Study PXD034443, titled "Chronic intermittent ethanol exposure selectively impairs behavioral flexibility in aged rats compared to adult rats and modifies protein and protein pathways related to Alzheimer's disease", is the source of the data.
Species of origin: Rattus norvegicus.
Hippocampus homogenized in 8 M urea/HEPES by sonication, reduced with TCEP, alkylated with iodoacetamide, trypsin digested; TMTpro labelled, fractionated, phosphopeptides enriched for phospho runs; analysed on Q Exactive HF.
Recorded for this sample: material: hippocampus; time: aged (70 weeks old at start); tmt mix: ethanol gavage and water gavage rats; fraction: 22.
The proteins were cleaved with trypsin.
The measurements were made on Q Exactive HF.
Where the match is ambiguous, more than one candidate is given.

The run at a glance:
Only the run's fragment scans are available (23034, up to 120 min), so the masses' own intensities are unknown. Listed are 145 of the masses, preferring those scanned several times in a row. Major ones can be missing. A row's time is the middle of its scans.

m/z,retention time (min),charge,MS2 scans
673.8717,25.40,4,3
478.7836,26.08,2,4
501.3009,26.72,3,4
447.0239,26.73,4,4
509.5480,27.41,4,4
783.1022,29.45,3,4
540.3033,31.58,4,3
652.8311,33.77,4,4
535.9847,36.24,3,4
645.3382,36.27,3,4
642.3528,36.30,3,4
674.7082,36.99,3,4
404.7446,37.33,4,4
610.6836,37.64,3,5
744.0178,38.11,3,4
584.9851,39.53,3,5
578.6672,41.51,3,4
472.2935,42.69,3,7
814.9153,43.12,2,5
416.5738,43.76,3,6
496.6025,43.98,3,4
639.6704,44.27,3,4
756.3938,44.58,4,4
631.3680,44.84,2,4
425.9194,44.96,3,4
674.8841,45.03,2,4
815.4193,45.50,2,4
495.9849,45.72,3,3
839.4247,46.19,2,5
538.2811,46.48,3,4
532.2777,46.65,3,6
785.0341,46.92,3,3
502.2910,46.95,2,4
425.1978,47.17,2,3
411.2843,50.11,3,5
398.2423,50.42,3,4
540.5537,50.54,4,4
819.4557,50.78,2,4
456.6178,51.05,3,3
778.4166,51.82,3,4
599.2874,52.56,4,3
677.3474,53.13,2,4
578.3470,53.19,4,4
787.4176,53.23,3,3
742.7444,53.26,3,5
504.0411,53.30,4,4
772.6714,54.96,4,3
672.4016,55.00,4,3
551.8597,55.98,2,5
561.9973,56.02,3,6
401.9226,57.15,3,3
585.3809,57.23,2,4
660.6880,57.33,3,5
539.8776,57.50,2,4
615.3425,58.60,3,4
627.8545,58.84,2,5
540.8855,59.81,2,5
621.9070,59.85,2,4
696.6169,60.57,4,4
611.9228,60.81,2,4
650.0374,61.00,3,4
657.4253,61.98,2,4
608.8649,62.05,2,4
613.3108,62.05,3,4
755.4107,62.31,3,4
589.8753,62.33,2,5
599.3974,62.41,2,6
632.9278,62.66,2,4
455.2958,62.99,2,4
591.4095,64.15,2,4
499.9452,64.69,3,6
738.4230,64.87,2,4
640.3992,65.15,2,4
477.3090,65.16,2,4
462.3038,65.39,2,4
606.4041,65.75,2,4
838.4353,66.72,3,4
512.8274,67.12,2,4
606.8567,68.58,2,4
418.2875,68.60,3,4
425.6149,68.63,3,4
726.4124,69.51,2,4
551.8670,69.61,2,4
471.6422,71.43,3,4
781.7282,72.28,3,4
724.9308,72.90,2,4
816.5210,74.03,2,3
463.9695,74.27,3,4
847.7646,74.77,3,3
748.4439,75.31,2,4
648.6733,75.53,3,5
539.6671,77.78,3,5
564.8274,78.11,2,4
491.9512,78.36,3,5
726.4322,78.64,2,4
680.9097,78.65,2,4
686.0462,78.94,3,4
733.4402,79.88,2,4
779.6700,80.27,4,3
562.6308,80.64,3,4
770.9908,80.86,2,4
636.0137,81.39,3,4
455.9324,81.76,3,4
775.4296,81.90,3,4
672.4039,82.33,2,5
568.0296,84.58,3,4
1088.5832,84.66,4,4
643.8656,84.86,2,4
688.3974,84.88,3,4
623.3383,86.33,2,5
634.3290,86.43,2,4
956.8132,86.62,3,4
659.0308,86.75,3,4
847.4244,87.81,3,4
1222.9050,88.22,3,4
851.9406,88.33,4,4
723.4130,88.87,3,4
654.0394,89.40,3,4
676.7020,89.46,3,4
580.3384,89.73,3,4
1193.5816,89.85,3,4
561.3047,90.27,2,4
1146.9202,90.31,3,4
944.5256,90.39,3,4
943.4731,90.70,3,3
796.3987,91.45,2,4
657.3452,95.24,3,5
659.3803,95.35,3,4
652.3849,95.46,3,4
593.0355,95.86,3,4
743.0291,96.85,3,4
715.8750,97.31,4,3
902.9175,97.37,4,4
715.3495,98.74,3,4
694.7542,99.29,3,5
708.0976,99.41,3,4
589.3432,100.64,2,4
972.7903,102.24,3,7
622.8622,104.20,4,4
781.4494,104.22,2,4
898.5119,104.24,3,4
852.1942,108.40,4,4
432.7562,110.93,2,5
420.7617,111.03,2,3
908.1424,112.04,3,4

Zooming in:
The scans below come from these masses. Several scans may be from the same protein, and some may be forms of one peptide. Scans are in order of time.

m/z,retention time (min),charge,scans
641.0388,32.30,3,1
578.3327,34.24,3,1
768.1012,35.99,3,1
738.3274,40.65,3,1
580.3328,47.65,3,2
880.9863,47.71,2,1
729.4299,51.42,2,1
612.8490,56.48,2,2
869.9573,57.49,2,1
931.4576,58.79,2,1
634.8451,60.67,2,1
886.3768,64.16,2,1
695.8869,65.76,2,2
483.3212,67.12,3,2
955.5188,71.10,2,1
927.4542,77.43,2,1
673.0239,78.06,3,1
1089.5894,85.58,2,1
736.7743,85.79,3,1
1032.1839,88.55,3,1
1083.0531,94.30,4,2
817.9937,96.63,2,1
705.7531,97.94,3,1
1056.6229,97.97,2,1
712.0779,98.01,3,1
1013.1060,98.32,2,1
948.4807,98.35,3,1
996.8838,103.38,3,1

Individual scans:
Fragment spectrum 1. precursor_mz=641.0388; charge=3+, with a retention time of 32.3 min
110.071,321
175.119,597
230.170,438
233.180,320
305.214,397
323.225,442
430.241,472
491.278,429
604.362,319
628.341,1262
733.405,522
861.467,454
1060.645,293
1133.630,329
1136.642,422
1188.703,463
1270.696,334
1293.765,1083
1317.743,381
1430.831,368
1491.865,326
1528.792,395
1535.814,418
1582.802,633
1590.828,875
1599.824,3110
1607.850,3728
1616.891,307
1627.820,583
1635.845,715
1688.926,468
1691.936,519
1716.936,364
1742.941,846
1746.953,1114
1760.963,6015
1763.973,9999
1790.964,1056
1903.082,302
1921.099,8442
Fragment matches: 175.119: y1 +R, 430.241: y4 +PAS, 628.341: y6 +PT, 1060.645: y7 +K[+304.2071], 1188.703: y8 +Q, 1317.743: y9 +E, 1430.831: y10 +I, 491.278: b2 +[+304.2071]-GE, 604.362: b3 +I, 733.405: b4 +E, 861.467: b5 +Q, 1293.765: b6 +K[+304.2071], 1491.865: b8 +PT, 1921.099: prec, 305.214: tag ion
Call: [+304.2071]-GEIEQK[+304.2071]PTPASR, 90%

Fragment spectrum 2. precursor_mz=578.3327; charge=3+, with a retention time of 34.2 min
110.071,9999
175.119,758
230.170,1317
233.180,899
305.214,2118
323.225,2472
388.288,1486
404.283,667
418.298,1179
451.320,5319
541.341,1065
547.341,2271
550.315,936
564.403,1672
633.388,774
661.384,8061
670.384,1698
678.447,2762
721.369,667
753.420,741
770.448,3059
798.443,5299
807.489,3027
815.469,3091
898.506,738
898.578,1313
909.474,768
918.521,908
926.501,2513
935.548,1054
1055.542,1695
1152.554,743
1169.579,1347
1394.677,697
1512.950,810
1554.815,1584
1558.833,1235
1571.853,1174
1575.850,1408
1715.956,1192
Fragment matches: 451.320: y1 +K[+304.2071], 564.403: y2 +L, 678.447: y3 +N, 807.489: y4 +E, 935.548: y5 +Q, 418.298: b1 +[+304.2071]-L, 547.341: b2 +E, 661.384: b3 +N, 798.443: b4 +H, 926.501: b5 +Q, 1055.542: b6 +E, 1169.579: b7 +N, 918.521: y5-NH3, 909.474: b5-NH3, 1152.554: b7-NH3, 633.388: a3, 770.448: a4, 898.506: a5, 110.071: imm(H), 305.214: tag ion
Call: [+304.2071]-LENHQENLK[+304.2071], 99%

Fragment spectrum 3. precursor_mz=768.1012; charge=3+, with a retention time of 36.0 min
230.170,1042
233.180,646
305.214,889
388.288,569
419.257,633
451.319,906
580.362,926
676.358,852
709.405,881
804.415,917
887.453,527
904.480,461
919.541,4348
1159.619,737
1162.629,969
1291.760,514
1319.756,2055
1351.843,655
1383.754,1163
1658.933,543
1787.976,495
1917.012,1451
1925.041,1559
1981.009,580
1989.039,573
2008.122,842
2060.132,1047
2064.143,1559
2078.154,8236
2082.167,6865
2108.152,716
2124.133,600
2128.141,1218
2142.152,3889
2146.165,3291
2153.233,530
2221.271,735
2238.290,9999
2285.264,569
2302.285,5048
Fragment matches: 451.319: y1 +K[+304.2071], 580.362: y2 +E, 709.405: y3 +E, 919.541: y5 +PL, 1351.843: y6 +K[+304.2071], 419.257: b1 +[+304.2071]-N, 676.358: b3 +QE, 804.415: b4 +Q, 1383.754: b6 +M[+15.9949]K[+304.2071], 887.453: b5-CH4SO, 1319.756: b6-CH4SO, 1658.933: b9-CH4SO, 1787.976: b10-CH4SO, 2302.285: prec, 305.214: tag ion
Call: [+304.2071]-NQEQM[+15.9949]K[+304.2071]PLEEK[+304.2071], 99%

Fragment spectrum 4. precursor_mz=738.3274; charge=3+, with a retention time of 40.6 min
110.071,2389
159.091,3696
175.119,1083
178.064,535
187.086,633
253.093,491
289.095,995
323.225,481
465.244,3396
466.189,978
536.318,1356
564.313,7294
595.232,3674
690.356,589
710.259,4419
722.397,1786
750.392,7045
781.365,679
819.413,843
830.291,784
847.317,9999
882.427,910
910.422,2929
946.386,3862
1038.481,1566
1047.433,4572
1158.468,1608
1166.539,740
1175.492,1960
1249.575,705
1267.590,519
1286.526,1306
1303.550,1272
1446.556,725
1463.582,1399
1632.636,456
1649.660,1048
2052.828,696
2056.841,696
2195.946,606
Fragment matches: 175.119: y1 +R, 466.189: y3 +C[+57.0215]M, 595.232: y4 +E, 710.259: y5 +D, 847.317: y6 +H, 946.386: y7 +V, 1047.433: y8 +T, 1175.492: y9 +Q, 1303.550: y10 +Q, 1463.582: y11 +C[+57.0215], 1649.660: y12 +W, 465.244: b1 +[+304.2071]-C[+57.0215], 564.313: b2 +V, 750.392: b3 +W, 910.422: b4 +C[+57.0215], 1038.481: b5 +Q, 1166.539: b6 +Q, 1267.590: b7 +T, 830.291: y6-NH3, 1158.468: y9-NH3, 1286.526: y10-NH3, 1446.556: y11-NH3, 1632.636: y12-NH3, 1249.575: b7-H2O, 536.318: a2, 722.397: a3, 882.427: a4, 253.093: internal HD, 289.095: internal C[+57.0215]Q, 110.071: imm(H), 159.091: imm(W)
Call: [+304.2071]-C[+57.0215]VWC[+57.0215]QQTVHDEC[+57.0215]MR, 99%

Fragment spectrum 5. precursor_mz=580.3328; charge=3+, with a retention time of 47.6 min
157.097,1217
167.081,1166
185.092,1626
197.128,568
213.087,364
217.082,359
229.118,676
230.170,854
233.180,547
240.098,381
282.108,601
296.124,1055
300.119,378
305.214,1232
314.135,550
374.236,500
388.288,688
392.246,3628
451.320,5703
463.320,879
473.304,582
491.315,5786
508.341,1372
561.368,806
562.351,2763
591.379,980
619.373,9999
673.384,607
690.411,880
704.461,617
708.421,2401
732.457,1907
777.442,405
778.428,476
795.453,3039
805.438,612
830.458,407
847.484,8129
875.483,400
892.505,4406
Fragment matches: 451.320: y1 +K[+304.2071], 708.421: y3 +EQ, 795.453: y4 +S, 892.505: y5 +P, 392.246: b1 +[+304.2071]-S, 491.315: b2 +V, 619.373: b3 +Q, 732.457: b4 +I, 847.484: b5 +D, 561.368: y2-H2O, 562.351: y2-NH3, 690.411: y3-H2O, 777.442: y4-H2O, 778.428: y4-NH3, 875.483: y5-NH3, 473.304: b2-H2O, 830.458: b5-NH3, 463.320: a2, 591.379: a3, 704.461: a4, 157.097: internal PS-CO, 167.081: internal PS-H2O, 185.092: internal PS, 213.087: internal DP, 217.082: internal SE, 229.118: internal ID, 282.108: internal DPS-H2O, 296.124: internal PSE-H2O, 300.119: internal DPS, 314.135: internal PSE, 305.214: tag ion
Call: [+304.2071]-SVQIDPSEQK[+304.2071], 99%

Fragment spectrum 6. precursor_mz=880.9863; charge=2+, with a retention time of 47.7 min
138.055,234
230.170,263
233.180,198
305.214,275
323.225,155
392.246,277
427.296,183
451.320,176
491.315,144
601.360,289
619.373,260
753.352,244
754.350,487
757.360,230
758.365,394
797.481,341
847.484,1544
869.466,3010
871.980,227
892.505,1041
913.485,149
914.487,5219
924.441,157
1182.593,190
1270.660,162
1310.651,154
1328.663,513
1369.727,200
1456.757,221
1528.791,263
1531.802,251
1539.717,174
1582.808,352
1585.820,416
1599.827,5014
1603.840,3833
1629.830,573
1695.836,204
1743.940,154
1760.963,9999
Compared with scan 5, this peptide measures about 21.98 Da heavier. Recurring here: that scan's b1, b2, b3, y1 and y5. Shifted by that mass: that scan's b5 to 869.466.
Fragment matches: 451.320: y1 +K[+304.2071], 892.505: y5, 1270.660: y8 +QID[+21.9819], 1369.727: y9 +V, 392.246: b1 +[+304.2071]-S, 491.315: b2 +V, 619.373: b3 +Q, 869.466: b5 +ID[+21.9819], 1182.593: b8 +PSE, 1310.651: b9 +Q, 601.360: b3-H2O, 871.980: prec-H2O^2, 1760.963: prec, 305.214: tag ion
Call: [+304.2071]-SVQIDPSEQK[+304.2071] + a sodium ion in place of a proton (+21.982 Da) (site open), 90%

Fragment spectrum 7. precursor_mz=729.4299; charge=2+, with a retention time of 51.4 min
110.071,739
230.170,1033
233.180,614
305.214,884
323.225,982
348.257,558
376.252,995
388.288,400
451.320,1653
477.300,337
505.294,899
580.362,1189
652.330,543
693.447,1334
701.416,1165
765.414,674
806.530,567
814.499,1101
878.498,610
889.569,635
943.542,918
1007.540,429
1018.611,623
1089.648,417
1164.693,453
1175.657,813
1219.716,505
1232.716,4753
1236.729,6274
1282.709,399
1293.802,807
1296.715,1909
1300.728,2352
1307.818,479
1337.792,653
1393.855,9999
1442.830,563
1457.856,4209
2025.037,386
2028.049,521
Fragment matches: 451.320: y1 +K[+304.2071], 580.362: y2 +E, 693.447: y3 +I, 806.530: y4 +I, 376.252: b1 +[+304.2071]-A, 505.294: b2 +E, 652.330: b3 +M[+15.9949], 765.414: b4 +I, 878.498: b5 +I, 1007.540: b6 +E, 889.569: y5-CH4SO, 1018.611: y6-CH4SO, 701.416: b4-CH4SO, 814.499: b5-CH4SO, 943.542: b6-CH4SO, 348.257: a1, 477.300: a2, 1457.856: prec, 305.214: tag ion
Call: [+304.2071]-AEM[+15.9949]IIEK[+304.2071], 99%

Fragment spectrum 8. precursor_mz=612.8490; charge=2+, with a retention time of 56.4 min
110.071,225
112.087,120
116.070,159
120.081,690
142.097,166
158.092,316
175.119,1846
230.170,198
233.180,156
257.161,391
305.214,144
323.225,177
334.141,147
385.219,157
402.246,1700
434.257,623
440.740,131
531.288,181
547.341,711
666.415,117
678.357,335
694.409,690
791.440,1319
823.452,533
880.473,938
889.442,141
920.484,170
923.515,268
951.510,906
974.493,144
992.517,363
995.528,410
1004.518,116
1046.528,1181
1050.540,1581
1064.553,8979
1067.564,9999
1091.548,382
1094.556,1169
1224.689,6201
Fragment matches: 175.119: y1 +R, 402.246: y4 +GAV, 531.288: y5 +E, 678.357: y6 +F, 791.440: y7 +L, 434.257: b1 +[+304.2071]-E, 547.341: b2 +L, 694.409: b3 +F, 823.452: b4 +E, 880.473: b5 +G, 951.510: b6 +A, 158.092: y1-NH3, 257.161: y2-NH3, 385.219: y4-NH3, 666.415: a3, 923.515: a6, 1224.689: prec, 334.141: internal FEG, 112.087: imm(R-NH3), 120.081: imm(F), 305.214: tag ion
Call: [+304.2071]-ELFEGAVR, 99%

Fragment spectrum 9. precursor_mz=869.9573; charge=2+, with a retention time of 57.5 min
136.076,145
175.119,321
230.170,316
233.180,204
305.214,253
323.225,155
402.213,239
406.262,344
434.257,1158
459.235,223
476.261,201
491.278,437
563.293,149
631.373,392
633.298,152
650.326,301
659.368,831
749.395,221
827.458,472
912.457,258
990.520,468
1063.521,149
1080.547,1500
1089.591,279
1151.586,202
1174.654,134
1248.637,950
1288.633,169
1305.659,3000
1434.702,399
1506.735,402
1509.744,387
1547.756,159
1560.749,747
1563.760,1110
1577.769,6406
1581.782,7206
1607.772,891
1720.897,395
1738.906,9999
Fragment matches: 175.119: y1 +R, 476.261: y4 +GPF, 563.293: y5 +S, 650.326: y6 +S, 749.395: y7 +V, 912.457: y8 +Y, 1080.547: y10 +PA, 1151.586: y11 +A, 1248.637: y12 +P, 1305.659: y13 +G, 434.257: b1 +[+304.2071]-E, 491.278: b2 +G, 659.368: b4 +PA, 827.458: b6 +PA, 990.520: b7 +Y, 1089.591: b8 +V, 402.213: y3-NH3, 459.235: y4-NH3, 633.298: y6-NH3, 1063.521: y10-NH3, 1288.633: y13-NH3, 406.262: a1, 631.373: a4, 1738.906: prec, 136.076: imm(Y), 305.214: tag ion
Call: [+304.2071]-EGPAPAYVSSGPFR, 99%

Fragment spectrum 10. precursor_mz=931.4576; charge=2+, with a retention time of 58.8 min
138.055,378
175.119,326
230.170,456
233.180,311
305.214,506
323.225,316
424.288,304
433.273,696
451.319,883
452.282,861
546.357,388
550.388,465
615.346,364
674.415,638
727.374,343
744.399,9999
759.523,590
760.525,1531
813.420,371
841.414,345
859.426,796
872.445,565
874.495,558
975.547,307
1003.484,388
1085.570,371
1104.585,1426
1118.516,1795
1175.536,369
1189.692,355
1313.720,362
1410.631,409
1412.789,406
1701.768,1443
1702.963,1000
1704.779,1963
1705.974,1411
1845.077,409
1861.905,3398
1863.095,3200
Fragment matches: 175.119: y1 +R, 859.426: y9, 1410.631: y13, 452.282: b1 +[+304.2071]-F, 615.346: b2 +Y, 872.445: b4 +EQ, 1003.484: b5 +M, 1118.516: b6 +N[+0.9840], 1175.536: b7 +G, 727.374: y8-NH3, 841.414: y9-H2O, 424.288: a1, 1861.905: prec, 305.214: tag ion
Call: [+304.2071]-FYEQMN[+0.9840]GPVTAGSR, 99%

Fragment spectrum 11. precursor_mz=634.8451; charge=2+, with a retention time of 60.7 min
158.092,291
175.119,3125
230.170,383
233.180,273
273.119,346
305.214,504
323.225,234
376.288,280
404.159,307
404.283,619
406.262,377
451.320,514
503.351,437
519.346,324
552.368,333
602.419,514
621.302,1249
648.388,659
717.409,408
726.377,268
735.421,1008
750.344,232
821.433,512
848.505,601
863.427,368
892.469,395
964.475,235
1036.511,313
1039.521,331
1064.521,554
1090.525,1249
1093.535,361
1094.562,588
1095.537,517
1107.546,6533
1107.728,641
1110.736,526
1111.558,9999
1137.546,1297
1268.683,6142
Fragment matches: 175.119: y1 +R, 621.302: y5, 750.344: y6 +E, 863.427: y7 +I, 406.262: b1 +[+304.2071]-T, 519.346: b2 +I, 648.388: b3 +E, 735.421: b4 +S, 848.505: b5 +L, 1094.562: b7 +MD, 158.092: y1-NH3, 273.119: y2-NH3, 404.159: y3-NH3, 717.409: b4-H2O, 1268.683: prec, 305.214: tag ion
Call: [+304.2071]-TIESLMDR, 99%

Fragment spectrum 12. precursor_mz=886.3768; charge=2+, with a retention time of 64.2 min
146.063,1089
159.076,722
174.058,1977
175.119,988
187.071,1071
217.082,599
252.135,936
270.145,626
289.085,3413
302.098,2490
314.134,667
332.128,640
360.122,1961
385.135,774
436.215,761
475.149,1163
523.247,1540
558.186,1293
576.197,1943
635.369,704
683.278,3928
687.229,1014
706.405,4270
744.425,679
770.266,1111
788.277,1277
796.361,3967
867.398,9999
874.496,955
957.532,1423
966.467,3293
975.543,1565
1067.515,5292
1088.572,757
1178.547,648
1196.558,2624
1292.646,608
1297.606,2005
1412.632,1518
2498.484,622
Fragment matches: 175.119: y1 +R, 436.215: y4 +SSS, 523.247: y5 +S, 683.278: y6 +C[+57.0215], 796.361: y7 +L, 867.398: y8 +A, 966.467: y9 +V, 1067.515: y10 +T, 1196.558: y11 +E, 1297.606: y12 +T, 1412.632: y13 +D, 174.058: b1 +[+42.0106]-M, 289.085: b2 +D, 360.122: b3 +A, 475.149: b4 +D, 576.197: b5 +T, 1178.547: y11-H2O, 558.186: b5-H2O, 687.229: b6-H2O, 788.277: b7-H2O, 146.063: a1, 332.128: a3, 159.076: internal DA-CO, 187.071: internal DA, 217.082: internal DT, 302.098: internal DAD
Call: [+42.0106]-MDADTETVALC[+57.0215]SSSSR, 99%

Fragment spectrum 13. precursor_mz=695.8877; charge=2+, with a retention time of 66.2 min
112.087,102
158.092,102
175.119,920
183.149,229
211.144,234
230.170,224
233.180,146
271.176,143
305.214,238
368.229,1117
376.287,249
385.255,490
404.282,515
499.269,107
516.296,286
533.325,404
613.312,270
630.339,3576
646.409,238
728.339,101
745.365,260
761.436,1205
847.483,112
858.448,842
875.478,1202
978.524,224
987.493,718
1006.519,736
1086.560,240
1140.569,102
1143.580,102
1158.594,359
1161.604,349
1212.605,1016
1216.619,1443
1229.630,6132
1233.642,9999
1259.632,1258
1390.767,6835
Fragment matches: 175.119: y1 +R, 385.255: y3 +PL, 516.296: y4 +M, 630.339: y5 +N, 745.365: y6 +D, 858.448: y7 +L, 987.493: y8 +E, 404.282: b1 +[+304.2071]-V, 533.325: b2 +E, 646.409: b3 +L, 761.436: b4 +D, 875.478: b5 +N, 1006.519: b6 +M, 158.092: y1-NH3, 271.176: y2-NH3, 368.229: y3-NH3, 499.269: y4-NH3, 613.312: y5-NH3, 728.339: y6-NH3, 376.287: a1, 847.483: a5, 978.524: a6, 1390.767: prec, 112.087: imm(R-NH3), 305.214: tag ion
Call: [+304.2071]-VELDNMPLR, 99%

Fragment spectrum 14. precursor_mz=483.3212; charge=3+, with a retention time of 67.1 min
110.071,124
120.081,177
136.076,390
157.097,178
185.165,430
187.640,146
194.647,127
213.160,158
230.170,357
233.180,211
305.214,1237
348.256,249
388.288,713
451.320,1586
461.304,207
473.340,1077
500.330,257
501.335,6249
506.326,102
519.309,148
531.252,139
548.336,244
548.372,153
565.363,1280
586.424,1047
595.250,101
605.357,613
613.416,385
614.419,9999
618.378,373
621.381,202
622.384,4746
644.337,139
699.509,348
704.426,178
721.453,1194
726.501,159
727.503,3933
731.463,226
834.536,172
Fragment matches: 451.320: y1 +K[+304.2071], 565.363: y2 +N, 622.384: y3 +G, 721.453: y4 +V, 834.536: y5 +L, 501.335: b2 +[+304.2071]-PV, 614.419: b3 +I, 727.503: b4 +L, 548.336: y2-NH3, 605.357: y3-NH3, 704.426: y4-NH3, 473.340: a2, 586.424: a3, 699.509: a4, 157.097: internal VG, 185.165: internal VI-CO, 213.160: internal VI, 305.214: tag ion
Call: [+304.2071]-PVILVGNK[+304.2071], 50%; else [+304.2071]-PVLLVGNK[+304.2071], 50%

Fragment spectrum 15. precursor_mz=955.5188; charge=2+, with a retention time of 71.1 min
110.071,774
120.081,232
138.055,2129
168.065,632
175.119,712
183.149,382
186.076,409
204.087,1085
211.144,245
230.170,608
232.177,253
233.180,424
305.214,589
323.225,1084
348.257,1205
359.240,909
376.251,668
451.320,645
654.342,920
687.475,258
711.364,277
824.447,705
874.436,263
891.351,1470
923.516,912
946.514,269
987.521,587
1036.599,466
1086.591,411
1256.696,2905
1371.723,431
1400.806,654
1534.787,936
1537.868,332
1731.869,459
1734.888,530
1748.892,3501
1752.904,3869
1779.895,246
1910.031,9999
Fragment matches: 175.119: y1 +R, 359.240: y3 +IA, 874.436: y8, 987.521: y9 +I, 1086.591: y10 +V, 1256.696: y12 +GL, 1371.723: y13 +D, 1534.787: y14 +Y, 376.251: b1 +[+304.2071]-A, 654.342: b3 +YD, 711.364: b4 +G, 824.447: b5 +L, 923.516: b6 +V, 1036.599: b7 +I, 348.257: a1, 946.514: prec-H2O^2, 1910.031: prec, 305.214: tag ion
Call: [+304.2071]-AYDGLVIQNASDIAR, 99%

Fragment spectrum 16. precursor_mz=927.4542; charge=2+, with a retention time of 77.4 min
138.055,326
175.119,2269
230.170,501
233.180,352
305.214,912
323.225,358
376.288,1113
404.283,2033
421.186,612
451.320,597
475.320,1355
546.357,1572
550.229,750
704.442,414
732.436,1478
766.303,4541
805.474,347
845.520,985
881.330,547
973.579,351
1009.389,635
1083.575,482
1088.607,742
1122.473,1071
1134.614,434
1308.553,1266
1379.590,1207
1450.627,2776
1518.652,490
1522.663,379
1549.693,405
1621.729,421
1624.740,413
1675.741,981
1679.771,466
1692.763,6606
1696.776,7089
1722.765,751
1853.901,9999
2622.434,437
Fragment matches: 175.119: y1 +R, 421.186: y3 +MD, 550.229: y4 +E, 766.303: y6 +SE, 881.330: y7 +D, 1009.389: y8 +Q, 1122.473: y9 +L, 1308.553: y10 +W, 1379.590: y11 +A, 1450.627: y12 +A, 404.283: b1 +[+304.2071]-V, 475.320: b2 +A, 546.357: b3 +A, 732.436: b4 +W, 845.520: b5 +L, 973.579: b6 +Q, 1088.607: b7 +D, 376.288: a1, 704.442: a4, 1853.901: prec, 305.214: tag ion
Call: [+304.2071]-VAAWLQDSEEMDR, 99%

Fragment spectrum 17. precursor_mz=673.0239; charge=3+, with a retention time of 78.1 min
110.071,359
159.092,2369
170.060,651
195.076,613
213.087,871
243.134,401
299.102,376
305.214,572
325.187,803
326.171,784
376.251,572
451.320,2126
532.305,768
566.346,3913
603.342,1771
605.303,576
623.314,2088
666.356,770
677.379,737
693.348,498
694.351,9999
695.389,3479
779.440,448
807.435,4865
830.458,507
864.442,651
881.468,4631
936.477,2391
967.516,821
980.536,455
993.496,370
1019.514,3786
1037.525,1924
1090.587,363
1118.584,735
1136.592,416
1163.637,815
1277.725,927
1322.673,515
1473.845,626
Fragment matches: 451.320: y1 +K[+304.2071], 566.346: y2 +D, 695.389: y3 +E, 881.468: y4 +W, 980.536: y5 +V, 376.251: b1 +[+304.2071]-A, 623.314: b3 +SC[+57.0215], 694.351: b4 +A, 807.435: b5 +L, 936.477: b6 +E, 1037.525: b7 +T, 1136.592: b8 +V, 1322.673: b9 +W, 677.379: y3-H2O, 864.442: y4-NH3, 605.303: b3-H2O, 1019.514: b7-H2O, 1118.584: b8-H2O, 666.356: a4, 779.440: a5, 243.134: internal LE, 159.092: imm(W), 305.214: tag ion
Call: [+304.2071]-ASC[+57.0215]ALETVWEDK[+304.2071], 99%

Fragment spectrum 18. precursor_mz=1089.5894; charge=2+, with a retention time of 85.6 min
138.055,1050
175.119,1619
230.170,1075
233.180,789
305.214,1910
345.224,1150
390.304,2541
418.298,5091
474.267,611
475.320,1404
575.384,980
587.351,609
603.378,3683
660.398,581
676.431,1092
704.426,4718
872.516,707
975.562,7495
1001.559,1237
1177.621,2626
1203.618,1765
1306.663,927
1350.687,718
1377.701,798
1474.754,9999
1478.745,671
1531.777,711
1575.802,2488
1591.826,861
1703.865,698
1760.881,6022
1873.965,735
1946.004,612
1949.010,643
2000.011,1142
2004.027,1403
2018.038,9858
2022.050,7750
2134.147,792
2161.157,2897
Fragment matches: 175.119: y1 +R, 345.224: y3 +VA, 474.267: y4 +E, 587.351: y5 +L, 975.562: y8 +FQL, 1177.621: y10 +SD, 1306.663: y11 +E, 1377.701: y12 +A, 1474.754: y13 +P, 1575.802: y14 +T, 1703.865: y15 +Q, 1760.881: y16 +G, 418.298: b1 +[+304.2071]-I, 475.320: b2 +G, 603.378: b3 +Q, 704.426: b4 +T, 872.516: b6 +PA, 1001.559: b7 +E, 1203.618: b9 +SD, 1350.687: b10 +F, 1478.745: b11 +Q, 1591.826: b12 +L, 390.304: a1, 575.384: a3, 676.431: a4, 305.214: tag ion
Call: [+304.2071]-IGQTPAESDFQLLEVAR, 99%

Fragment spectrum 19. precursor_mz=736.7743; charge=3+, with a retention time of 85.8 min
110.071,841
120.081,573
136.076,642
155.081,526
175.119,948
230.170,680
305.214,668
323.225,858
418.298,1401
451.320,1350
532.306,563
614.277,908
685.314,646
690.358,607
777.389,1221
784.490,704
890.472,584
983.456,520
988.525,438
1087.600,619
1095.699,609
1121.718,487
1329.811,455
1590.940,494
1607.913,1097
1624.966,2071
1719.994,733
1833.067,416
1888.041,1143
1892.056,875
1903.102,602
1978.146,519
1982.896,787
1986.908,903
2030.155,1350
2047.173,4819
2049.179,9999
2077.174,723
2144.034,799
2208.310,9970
Fragment matches: 175.119: y1 +R, 988.525: y8, 1087.600: y9 +V, 1590.940: y11 +AK[+304.2071], 1833.067: y13 +EL, 1121.718: b5, 1607.913: b9, 1903.102: b12-H2O, 2208.310: prec, 305.214: tag ion
Call: [+304.2071]-AELAK[+304.2071]VEEEIVTLR, 90%

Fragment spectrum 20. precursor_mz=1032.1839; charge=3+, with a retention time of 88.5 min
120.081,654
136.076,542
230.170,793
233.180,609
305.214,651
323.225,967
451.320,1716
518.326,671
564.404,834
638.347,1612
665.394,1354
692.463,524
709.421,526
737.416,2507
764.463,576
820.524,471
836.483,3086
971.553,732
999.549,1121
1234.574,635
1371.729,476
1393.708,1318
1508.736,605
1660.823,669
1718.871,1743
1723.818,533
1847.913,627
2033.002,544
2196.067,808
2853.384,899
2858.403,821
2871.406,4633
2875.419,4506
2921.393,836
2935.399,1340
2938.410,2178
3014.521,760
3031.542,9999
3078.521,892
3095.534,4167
Fragment matches: 451.320: y1 +K[+304.2071], 564.404: y2 +L, 692.463: y3 +Q, 820.524: y4 +Q, 1393.708: y8, 1508.736: y9 +D, 1718.871: y11 +PI, 1847.913: y12 +E, 638.347: b3 +[+304.2071]-GFE, 737.416: b4 +V, 836.483: b5 +V, 999.549: b6 +Y, 709.421: a4, 971.553: a6, 120.081: imm(F), 136.076: imm(Y), 305.214: tag ion
Call: [+304.2071]-GFEVVYM[+15.9949]TEPIDEYC[+57.0215]VQQLK[+304.2071] with a sodium ion in place of a proton (+21.982 Da) (unlocalised), 90%

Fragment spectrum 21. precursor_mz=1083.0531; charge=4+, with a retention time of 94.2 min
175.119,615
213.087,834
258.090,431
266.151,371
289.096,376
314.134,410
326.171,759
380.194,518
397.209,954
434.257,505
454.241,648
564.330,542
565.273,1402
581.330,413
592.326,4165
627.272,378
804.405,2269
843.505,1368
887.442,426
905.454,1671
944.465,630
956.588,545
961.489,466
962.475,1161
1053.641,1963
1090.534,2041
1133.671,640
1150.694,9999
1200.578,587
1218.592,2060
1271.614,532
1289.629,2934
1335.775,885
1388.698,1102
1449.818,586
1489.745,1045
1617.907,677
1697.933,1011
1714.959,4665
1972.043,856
Fragment matches: 175.119: y1 +R, 843.505: y8, 956.588: y9 +L, 1053.641: y10 +P, 1150.694: y11 +P, 1335.775: y13 +GQ, 1449.818: y14 +N, 1617.907: y16 +PA, 1714.959: y17 +P, 1972.043: y19 +PC[+57.0215], 434.257: b1 +[+304.2071]-E, 592.326: b3 +GT, 804.405: b5 +PD, 905.454: b6 +T, 962.475: b7 +G, 1090.534: b8 +Q, 1218.592: b9 +Q, 1289.629: b10 +A, 1388.698: b11 +V, 1489.745: b12 +T, 1133.671: y11-NH3, 1697.933: y17-NH3, 887.442: b6-H2O, 944.465: b7-H2O, 1200.578: b9-H2O, 1271.614: b10-H2O, 564.330: a3, 213.087: internal PD, 258.090: internal PC[+57.0215], 266.151: internal PPA, 289.096: internal C[+57.0215]Q, 314.134: internal TPD, 326.171: internal PDL, 380.194: internal PPAN, 397.209: internal PDLA, 565.273: internal PPANGQ, 581.330: internal PDLALA, 627.272: internal PDTGQQ
Call: [+304.2071]-EGTPDTGQQAVTPDLALAC[+57.0215]QPC[+57.0215]PPANGQPPLGSLQALVR, 99%

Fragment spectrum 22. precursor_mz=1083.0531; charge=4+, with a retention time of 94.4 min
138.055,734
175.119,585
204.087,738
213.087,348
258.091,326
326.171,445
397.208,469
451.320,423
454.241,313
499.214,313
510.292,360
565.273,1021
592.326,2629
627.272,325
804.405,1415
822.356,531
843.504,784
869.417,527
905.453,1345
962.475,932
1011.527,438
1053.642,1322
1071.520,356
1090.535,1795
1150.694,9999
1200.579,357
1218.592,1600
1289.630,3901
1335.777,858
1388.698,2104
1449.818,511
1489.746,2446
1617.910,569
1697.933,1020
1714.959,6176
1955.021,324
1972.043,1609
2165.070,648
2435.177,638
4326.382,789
Same precursor as scan 21 and at about the same time. The peaks in common include scan 21's y8, y10, y11, y13, y14, y16, y17 and y19.
Fragment matches: 175.119: y1 +R, 843.504: y8, 1053.642: y10 +PL, 1150.694: y11 +P, 1335.777: y13 +GQ, 1449.818: y14 +N, 1617.910: y16 +PA, 1714.959: y17 +P, 1972.043: y19 +PC[+57.0215], 592.326: b3 +[+304.2071]-EGT, 804.405: b5 +PD, 905.453: b6 +T, 962.475: b7 +G, 1090.535: b8 +Q, 1218.592: b9 +Q, 1289.630: b10 +A, 1388.698: b11 +V, 1489.746: b12 +T, 1697.933: y17-NH3, 1955.021: y19-NH3, 1200.579: b9-H2O, 213.087: internal PD, 258.091: internal PC[+57.0215], 326.171: internal PDL, 397.208: internal PDLA, 499.214: internal PDTGQ, 510.292: internal PDLAL, 565.273: internal PPANGQ, 627.272: internal PDTGQQ
Call: [+304.2071]-EGTPDTGQQAVTPDLALAC[+57.0215]QPC[+57.0215]PPANGQPPLGSLQALVR, 90%

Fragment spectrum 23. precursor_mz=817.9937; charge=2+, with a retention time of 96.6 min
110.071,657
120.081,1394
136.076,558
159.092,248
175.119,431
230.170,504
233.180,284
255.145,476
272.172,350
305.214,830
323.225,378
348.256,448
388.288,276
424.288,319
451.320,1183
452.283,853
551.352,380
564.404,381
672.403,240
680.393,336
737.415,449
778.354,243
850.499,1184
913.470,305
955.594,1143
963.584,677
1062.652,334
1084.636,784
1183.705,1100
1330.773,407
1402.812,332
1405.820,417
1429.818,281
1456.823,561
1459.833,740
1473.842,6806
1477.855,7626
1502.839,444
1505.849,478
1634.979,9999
Fragment matches: 175.119: y1 +R, 272.172: y2 +P, 672.403: y6, 955.594: y9 +GLI, 1084.636: y10 +E, 1183.705: y11 +V, 452.283: b1 +[+304.2071]-F, 551.352: b2 +V, 680.393: b3 +E, 737.415: b4 +G, 850.499: b5 +L, 963.584: b6 +I, 1062.652: b7 +V, 255.145: y2-NH3, 424.288: a1, 1634.979: prec, 120.081: imm(F), 305.214: tag ion
Call: [+304.2071]-FVEGLIVTLSPR, 99%

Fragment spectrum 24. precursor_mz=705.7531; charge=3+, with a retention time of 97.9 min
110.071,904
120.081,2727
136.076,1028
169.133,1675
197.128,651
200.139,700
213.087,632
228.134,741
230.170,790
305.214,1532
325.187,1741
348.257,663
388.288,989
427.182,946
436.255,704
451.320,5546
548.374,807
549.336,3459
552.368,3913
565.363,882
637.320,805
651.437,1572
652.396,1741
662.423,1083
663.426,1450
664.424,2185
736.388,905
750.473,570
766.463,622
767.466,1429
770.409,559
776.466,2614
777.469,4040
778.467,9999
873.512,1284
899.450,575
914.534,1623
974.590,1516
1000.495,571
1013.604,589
Fragment matches: 451.320: y1 +K[+304.2071], 552.368: y2 +T, 651.437: y3 +V, 766.463: y4 +D, 436.255: b1 +[+304.2071]-M, 549.336: b2 +L, 662.423: b3 +L, 776.466: b4 +N, 873.512: b5 +P, 325.187: internal LNP, 120.081: imm(F), 305.214: tag ion, 663.426: b3 13C, 664.424: b3 13C2, 767.466: y4 13C, 777.469: b4 13C, 778.467: b4 13C2
Call: [+304.2071]-MLLNPVQVFDVTK[+304.2071] picked at isotope +3, 99%

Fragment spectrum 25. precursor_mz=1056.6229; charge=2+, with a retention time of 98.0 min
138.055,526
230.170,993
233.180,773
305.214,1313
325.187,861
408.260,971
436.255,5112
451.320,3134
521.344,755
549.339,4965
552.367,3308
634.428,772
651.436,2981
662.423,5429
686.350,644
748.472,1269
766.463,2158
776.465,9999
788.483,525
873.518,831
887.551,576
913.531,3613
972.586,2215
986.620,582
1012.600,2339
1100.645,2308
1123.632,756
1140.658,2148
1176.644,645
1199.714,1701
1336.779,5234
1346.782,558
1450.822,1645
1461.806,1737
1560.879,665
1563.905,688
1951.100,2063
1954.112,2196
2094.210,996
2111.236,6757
Fragment matches: 451.320: y1 +K[+304.2071], 552.367: y2 +T, 651.436: y3 +V, 766.463: y4 +D, 913.531: y5 +F, 1012.600: y6 +V, 1140.658: y7 +Q, 1336.779: y9 +PV, 1450.822: y10 +N, 1563.905: y11 +L, 436.255: b1 +[+304.2071]-M, 549.339: b2 +L, 662.423: b3 +L, 776.465: b4 +N, 873.518: b5 +P, 972.586: b6 +V, 1100.645: b7 +Q, 1199.714: b8 +V, 1346.782: b9 +F, 1461.806: b10 +D, 1560.879: b11 +V, 1123.632: y7-NH3, 408.260: a1, 521.344: a2, 634.428: a3, 748.472: a4, 325.187: internal LNP, 686.350: internal PVQVFD, 305.214: tag ion
Call: [+304.2071]-MLLNPVQVFDVTK[+304.2071], 99%

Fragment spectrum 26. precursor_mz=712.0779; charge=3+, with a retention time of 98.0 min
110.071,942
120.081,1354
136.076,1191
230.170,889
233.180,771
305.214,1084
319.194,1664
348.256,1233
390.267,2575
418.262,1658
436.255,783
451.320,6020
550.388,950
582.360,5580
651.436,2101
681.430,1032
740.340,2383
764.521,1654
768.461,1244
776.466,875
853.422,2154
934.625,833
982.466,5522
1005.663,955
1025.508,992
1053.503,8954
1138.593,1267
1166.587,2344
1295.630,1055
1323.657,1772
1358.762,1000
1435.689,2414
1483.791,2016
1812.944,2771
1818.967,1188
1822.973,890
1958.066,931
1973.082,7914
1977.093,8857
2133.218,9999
Fragment matches: 451.320: y1 +K[+304.2071], 651.436: y3 +VT, 1358.762: y9, 436.255: b1 +[+304.2071]-M, 776.466: b4 +LLN, 1483.791: b10, 120.081: imm(F), 305.214: tag ion
Call: [+304.2071]-MLLNPVQVFDVTK[+304.2071] with a sodium ion in place of a proton (+21.982 Da); the site is not settled, 35%; else other, 65%

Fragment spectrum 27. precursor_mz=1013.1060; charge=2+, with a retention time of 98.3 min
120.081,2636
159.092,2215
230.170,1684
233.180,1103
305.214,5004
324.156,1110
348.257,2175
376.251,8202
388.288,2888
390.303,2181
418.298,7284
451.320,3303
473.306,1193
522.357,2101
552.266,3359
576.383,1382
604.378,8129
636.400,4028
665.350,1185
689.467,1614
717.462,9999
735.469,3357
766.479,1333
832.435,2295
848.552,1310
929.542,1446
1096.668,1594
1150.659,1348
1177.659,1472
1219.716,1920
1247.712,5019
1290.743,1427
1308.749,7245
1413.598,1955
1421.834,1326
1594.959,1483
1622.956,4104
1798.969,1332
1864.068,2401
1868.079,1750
Fragment matches: 451.320: y1 +K[+304.2071], 522.357: y2 +A, 636.400: y3 +N, 735.469: y4 +V, 848.552: y5 +I, 1096.668: y7 +TF, 1308.749: y9 +PD, 1421.834: y10 +L, 418.298: b1 +[+304.2071]-L, 604.378: b2 +W, 717.462: b3 +L, 929.542: b5 +PD, 1177.659: b7 +TF, 1290.743: b8 +I, 390.303: a1, 576.383: a2, 689.467: a3, 120.081: imm(F), 159.092: imm(W), 305.214: tag ion
Call: [+304.2071]-LWLPDTFIVNAK[+304.2071], 99%

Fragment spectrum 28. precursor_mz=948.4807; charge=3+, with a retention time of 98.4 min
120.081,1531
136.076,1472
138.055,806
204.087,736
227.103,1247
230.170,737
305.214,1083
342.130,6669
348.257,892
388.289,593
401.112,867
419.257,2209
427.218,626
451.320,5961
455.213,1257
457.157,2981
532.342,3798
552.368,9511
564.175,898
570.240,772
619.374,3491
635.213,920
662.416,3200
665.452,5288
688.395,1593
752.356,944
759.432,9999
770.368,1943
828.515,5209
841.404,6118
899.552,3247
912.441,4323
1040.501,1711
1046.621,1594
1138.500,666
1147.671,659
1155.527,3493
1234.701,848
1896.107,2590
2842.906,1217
Fragment matches: 451.320: y1 +K[+304.2071], 552.368: y2 +T, 665.452: y3 +I, 828.515: y4 +Y, 899.552: y5 +A, 1046.621: y6 +F, 1147.671: y7 +T, 1234.701: y8 +S, 419.257: b1 +[+304.2071]-N, 532.342: b2 +I, 619.374: b3 +S, 770.368: b4 +C[+47.9847], 841.404: b5 +A, 912.441: b6 +A, 1040.501: b7 +Q, 1155.527: b8 +D, 752.356: b4-H2O, 1138.500: b8-NH3, 227.103: internal PE, 342.130: internal DPE, 455.213: internal PEDL, 457.157: internal DPED, 120.081: imm(F), 136.076: imm(Y), 305.214: tag ion
Call: [+304.2071]-NISC[+47.9847]AAQDPEDLSTFAYITK[+304.2071], 90%

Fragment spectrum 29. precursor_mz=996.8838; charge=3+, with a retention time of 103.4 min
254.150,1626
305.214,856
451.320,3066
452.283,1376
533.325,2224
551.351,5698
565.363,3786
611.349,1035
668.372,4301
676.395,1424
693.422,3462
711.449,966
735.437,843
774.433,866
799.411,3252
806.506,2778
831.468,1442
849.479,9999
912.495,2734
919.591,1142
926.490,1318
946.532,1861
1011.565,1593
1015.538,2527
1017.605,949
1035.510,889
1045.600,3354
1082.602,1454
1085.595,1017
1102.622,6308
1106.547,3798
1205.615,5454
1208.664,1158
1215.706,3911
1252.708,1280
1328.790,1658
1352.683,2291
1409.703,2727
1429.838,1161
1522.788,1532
Fragment matches: 451.320: y1 +K[+304.2071], 565.363: y2 +N, 693.422: y3 +Q, 806.506: y4 +L, 919.591: y5 +L, 1208.664: y7 +C[+57.0215]E, 452.283: b1 +[+304.2071]-F, 551.351: b2 +V, 735.437: b4 +PS, 849.479: b5 +N, 946.532: b6 +P, 1045.600: b7 +V, 1102.622: b8 +G, 1215.706: b9 +I, 1328.790: b10 +L, 1429.838: b11 +T, 676.395: y3-NH3, 831.468: b5-H2O, 1085.595: b8-NH3, 1017.605: a7, 254.150: internal PVG, 305.214: tag ion
Call: [+304.2071]-FVPSNPVGILTTSYC[+57.0215]ELLQNK[+304.2071], 99%
Looks chimeric with: [+304.2071]-VEPGSTC[+57.0215]AVFGLGGVGLAVIMGC[+57.0215]K[+304.2071] (3+, m/z 996.54): 533.325: b2, 611.349: y2, 668.372: y3, 774.433: b5, 799.411: y4, 912.495: y5, 1011.565: y6, 1035.510: b7, 1082.602: y7, 1106.547: b8, 1205.615: b9, 1252.708: y9, 1352.683: b10, 1409.703: b11, 1522.788: b12

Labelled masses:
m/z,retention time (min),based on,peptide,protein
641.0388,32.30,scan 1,[+304.2071]-GEIEQK[+304.2071]PTPASR,Farp1
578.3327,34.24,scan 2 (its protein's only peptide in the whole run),[+304.2071]-LENHQENLK[+304.2071],Lyar (rests on one peptide)
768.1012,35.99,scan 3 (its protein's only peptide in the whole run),[+304.2071]-NQEQM[+15.9949]K[+304.2071]PLEEK[+304.2071],Psmc1 (rests on one peptide)
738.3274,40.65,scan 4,[+304.2071]-C[+57.0215]VWC[+57.0215]QQTVHDEC[+57.0215]MR,Dgke
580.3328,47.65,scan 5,[+304.2071]-SVQIDPSEQK[+304.2071],Anks1b
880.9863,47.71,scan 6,"[+304.2071]-SVQIDPSEQK[+304.2071], carrying a sodium ion in place of a proton (+21.982 Da) at an undetermined site",Anks1b
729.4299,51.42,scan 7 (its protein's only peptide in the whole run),[+304.2071]-AEM[+15.9949]IIEK[+304.2071],Scpep1 (rests on one peptide)
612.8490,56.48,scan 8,[+304.2071]-ELFEGAVR,Rem2
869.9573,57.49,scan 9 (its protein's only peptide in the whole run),[+304.2071]-EGPAPAYVSSGPFR,Coq8a (rests on one peptide)
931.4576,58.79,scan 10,[+304.2071]-FYEQMN[+0.9840]GPVTAGSR,Eef1d (or a close relative)
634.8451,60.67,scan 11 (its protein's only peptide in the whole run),[+304.2071]-TIESLMDR,Mrps6 (rests on one peptide)
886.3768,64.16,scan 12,[+42.0106]-MDADTETVALC[+57.0215]SSSSR,Rem2
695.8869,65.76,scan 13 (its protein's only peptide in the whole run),[+304.2071]-VELDNMPLR,Nono (rests on one peptide)
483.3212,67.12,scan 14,[+304.2071]-PVILVGNK[+304.2071] (I or L uncertain),Rem2 (or a close relative)
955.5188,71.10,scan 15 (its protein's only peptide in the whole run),[+304.2071]-AYDGLVIQNASDIAR,Nyap2 (rests on one peptide)
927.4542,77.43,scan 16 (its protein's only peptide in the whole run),[+304.2071]-VAAWLQDSEEMDR,Osbpl6 (rests on one peptide)
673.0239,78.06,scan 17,[+304.2071]-ASC[+57.0215]ALETVWEDK[+304.2071],Eef1d (or a close relative)
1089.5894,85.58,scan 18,[+304.2071]-IGQTPAESDFQLLEVAR,Farp1
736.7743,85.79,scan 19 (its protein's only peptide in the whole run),[+304.2071]-AELAK[+304.2071]VEEEIVTLR,Tpd52l2 (rests on one peptide)
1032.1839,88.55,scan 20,[+304.2071]-GFEVVYM[+15.9949]TEPIDEYC[+57.0215]VQQLK[+304.2071] + a sodium ion in place of a proton (+21.982 Da) (site open),Hsp90ab1
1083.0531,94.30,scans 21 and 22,[+304.2071]-EGTPDTGQQAVTPDLALAC[+57.0215]QPC[+57.0215]PPANGQPPLGSLQALVR,Eef1d (or a close relative)
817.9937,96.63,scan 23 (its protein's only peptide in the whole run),[+304.2071]-FVEGLIVTLSPR,Sympk (rests on one peptide)
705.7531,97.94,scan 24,[+304.2071]-MLLNPVQVFDVTK[+304.2071] picked at isotope +3,Dgke
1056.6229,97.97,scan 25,[+304.2071]-MLLNPVQVFDVTK[+304.2071],Dgke
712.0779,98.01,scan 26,[+304.2071]-MLLNPVQVFDVTK[+304.2071] with a sodium ion in place of a proton (+21.982 Da); the site is not settled (only a guess),"Dgke, if the peptide is right"
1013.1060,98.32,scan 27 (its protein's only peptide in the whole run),[+304.2071]-LWLPDTFIVNAK[+304.2071],Gabrd (rests on one peptide)
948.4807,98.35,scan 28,[+304.2071]-NISC[+47.9847]AAQDPEDLSTFAYITK[+304.2071],Anks1b
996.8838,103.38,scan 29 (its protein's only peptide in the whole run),[+304.2071]-FVPSNPVGILTTSYC[+57.0215]ELLQNK[+304.2071],Pptc7 (rests on one peptide)

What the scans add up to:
- Scans 1 and 18: 2 peptides of FERM, ARHGEF and pleckstrin domain-containing protein 1 (Farp1, F1LYQ8). These scans cover residues 2-13 and 204-220 of its 1049 residues.
- Scans 4, 24 and 25: 2 peptides of Diacylglycerol kinase (Dgke, A0A096UWG9). These scans cover residues 154-167 and 240-252 of its 567 residues. Scan 26 may belong here too.
- Scans 5, 6 and 28: 2 peptides of Ankyrin repeat and sterile alpha motif domain-containing protein 1B (Anks1b, P0C6S7). These scans cover residues 1132-1151 and 1223-1232 of its 1260 residues.
- Scans 8, 12 and 14: 3 peptides of GTP-binding protein REM 2 (Rem2, Q9WTY2). These scans cover residues 9-24, 224-231 and 269-276 of its 341 residues. 1 of the peptides could also come from a close relative.
- Scans 10, 17, 21 and 22: 3 peptides of Isoform 2 of Elongation factor 1-delta (Eef1d, Q68FR9-2). These scans cover residues 6-17, 196-234 and 394-407 of its 650 residues. Each could also come from a close relative.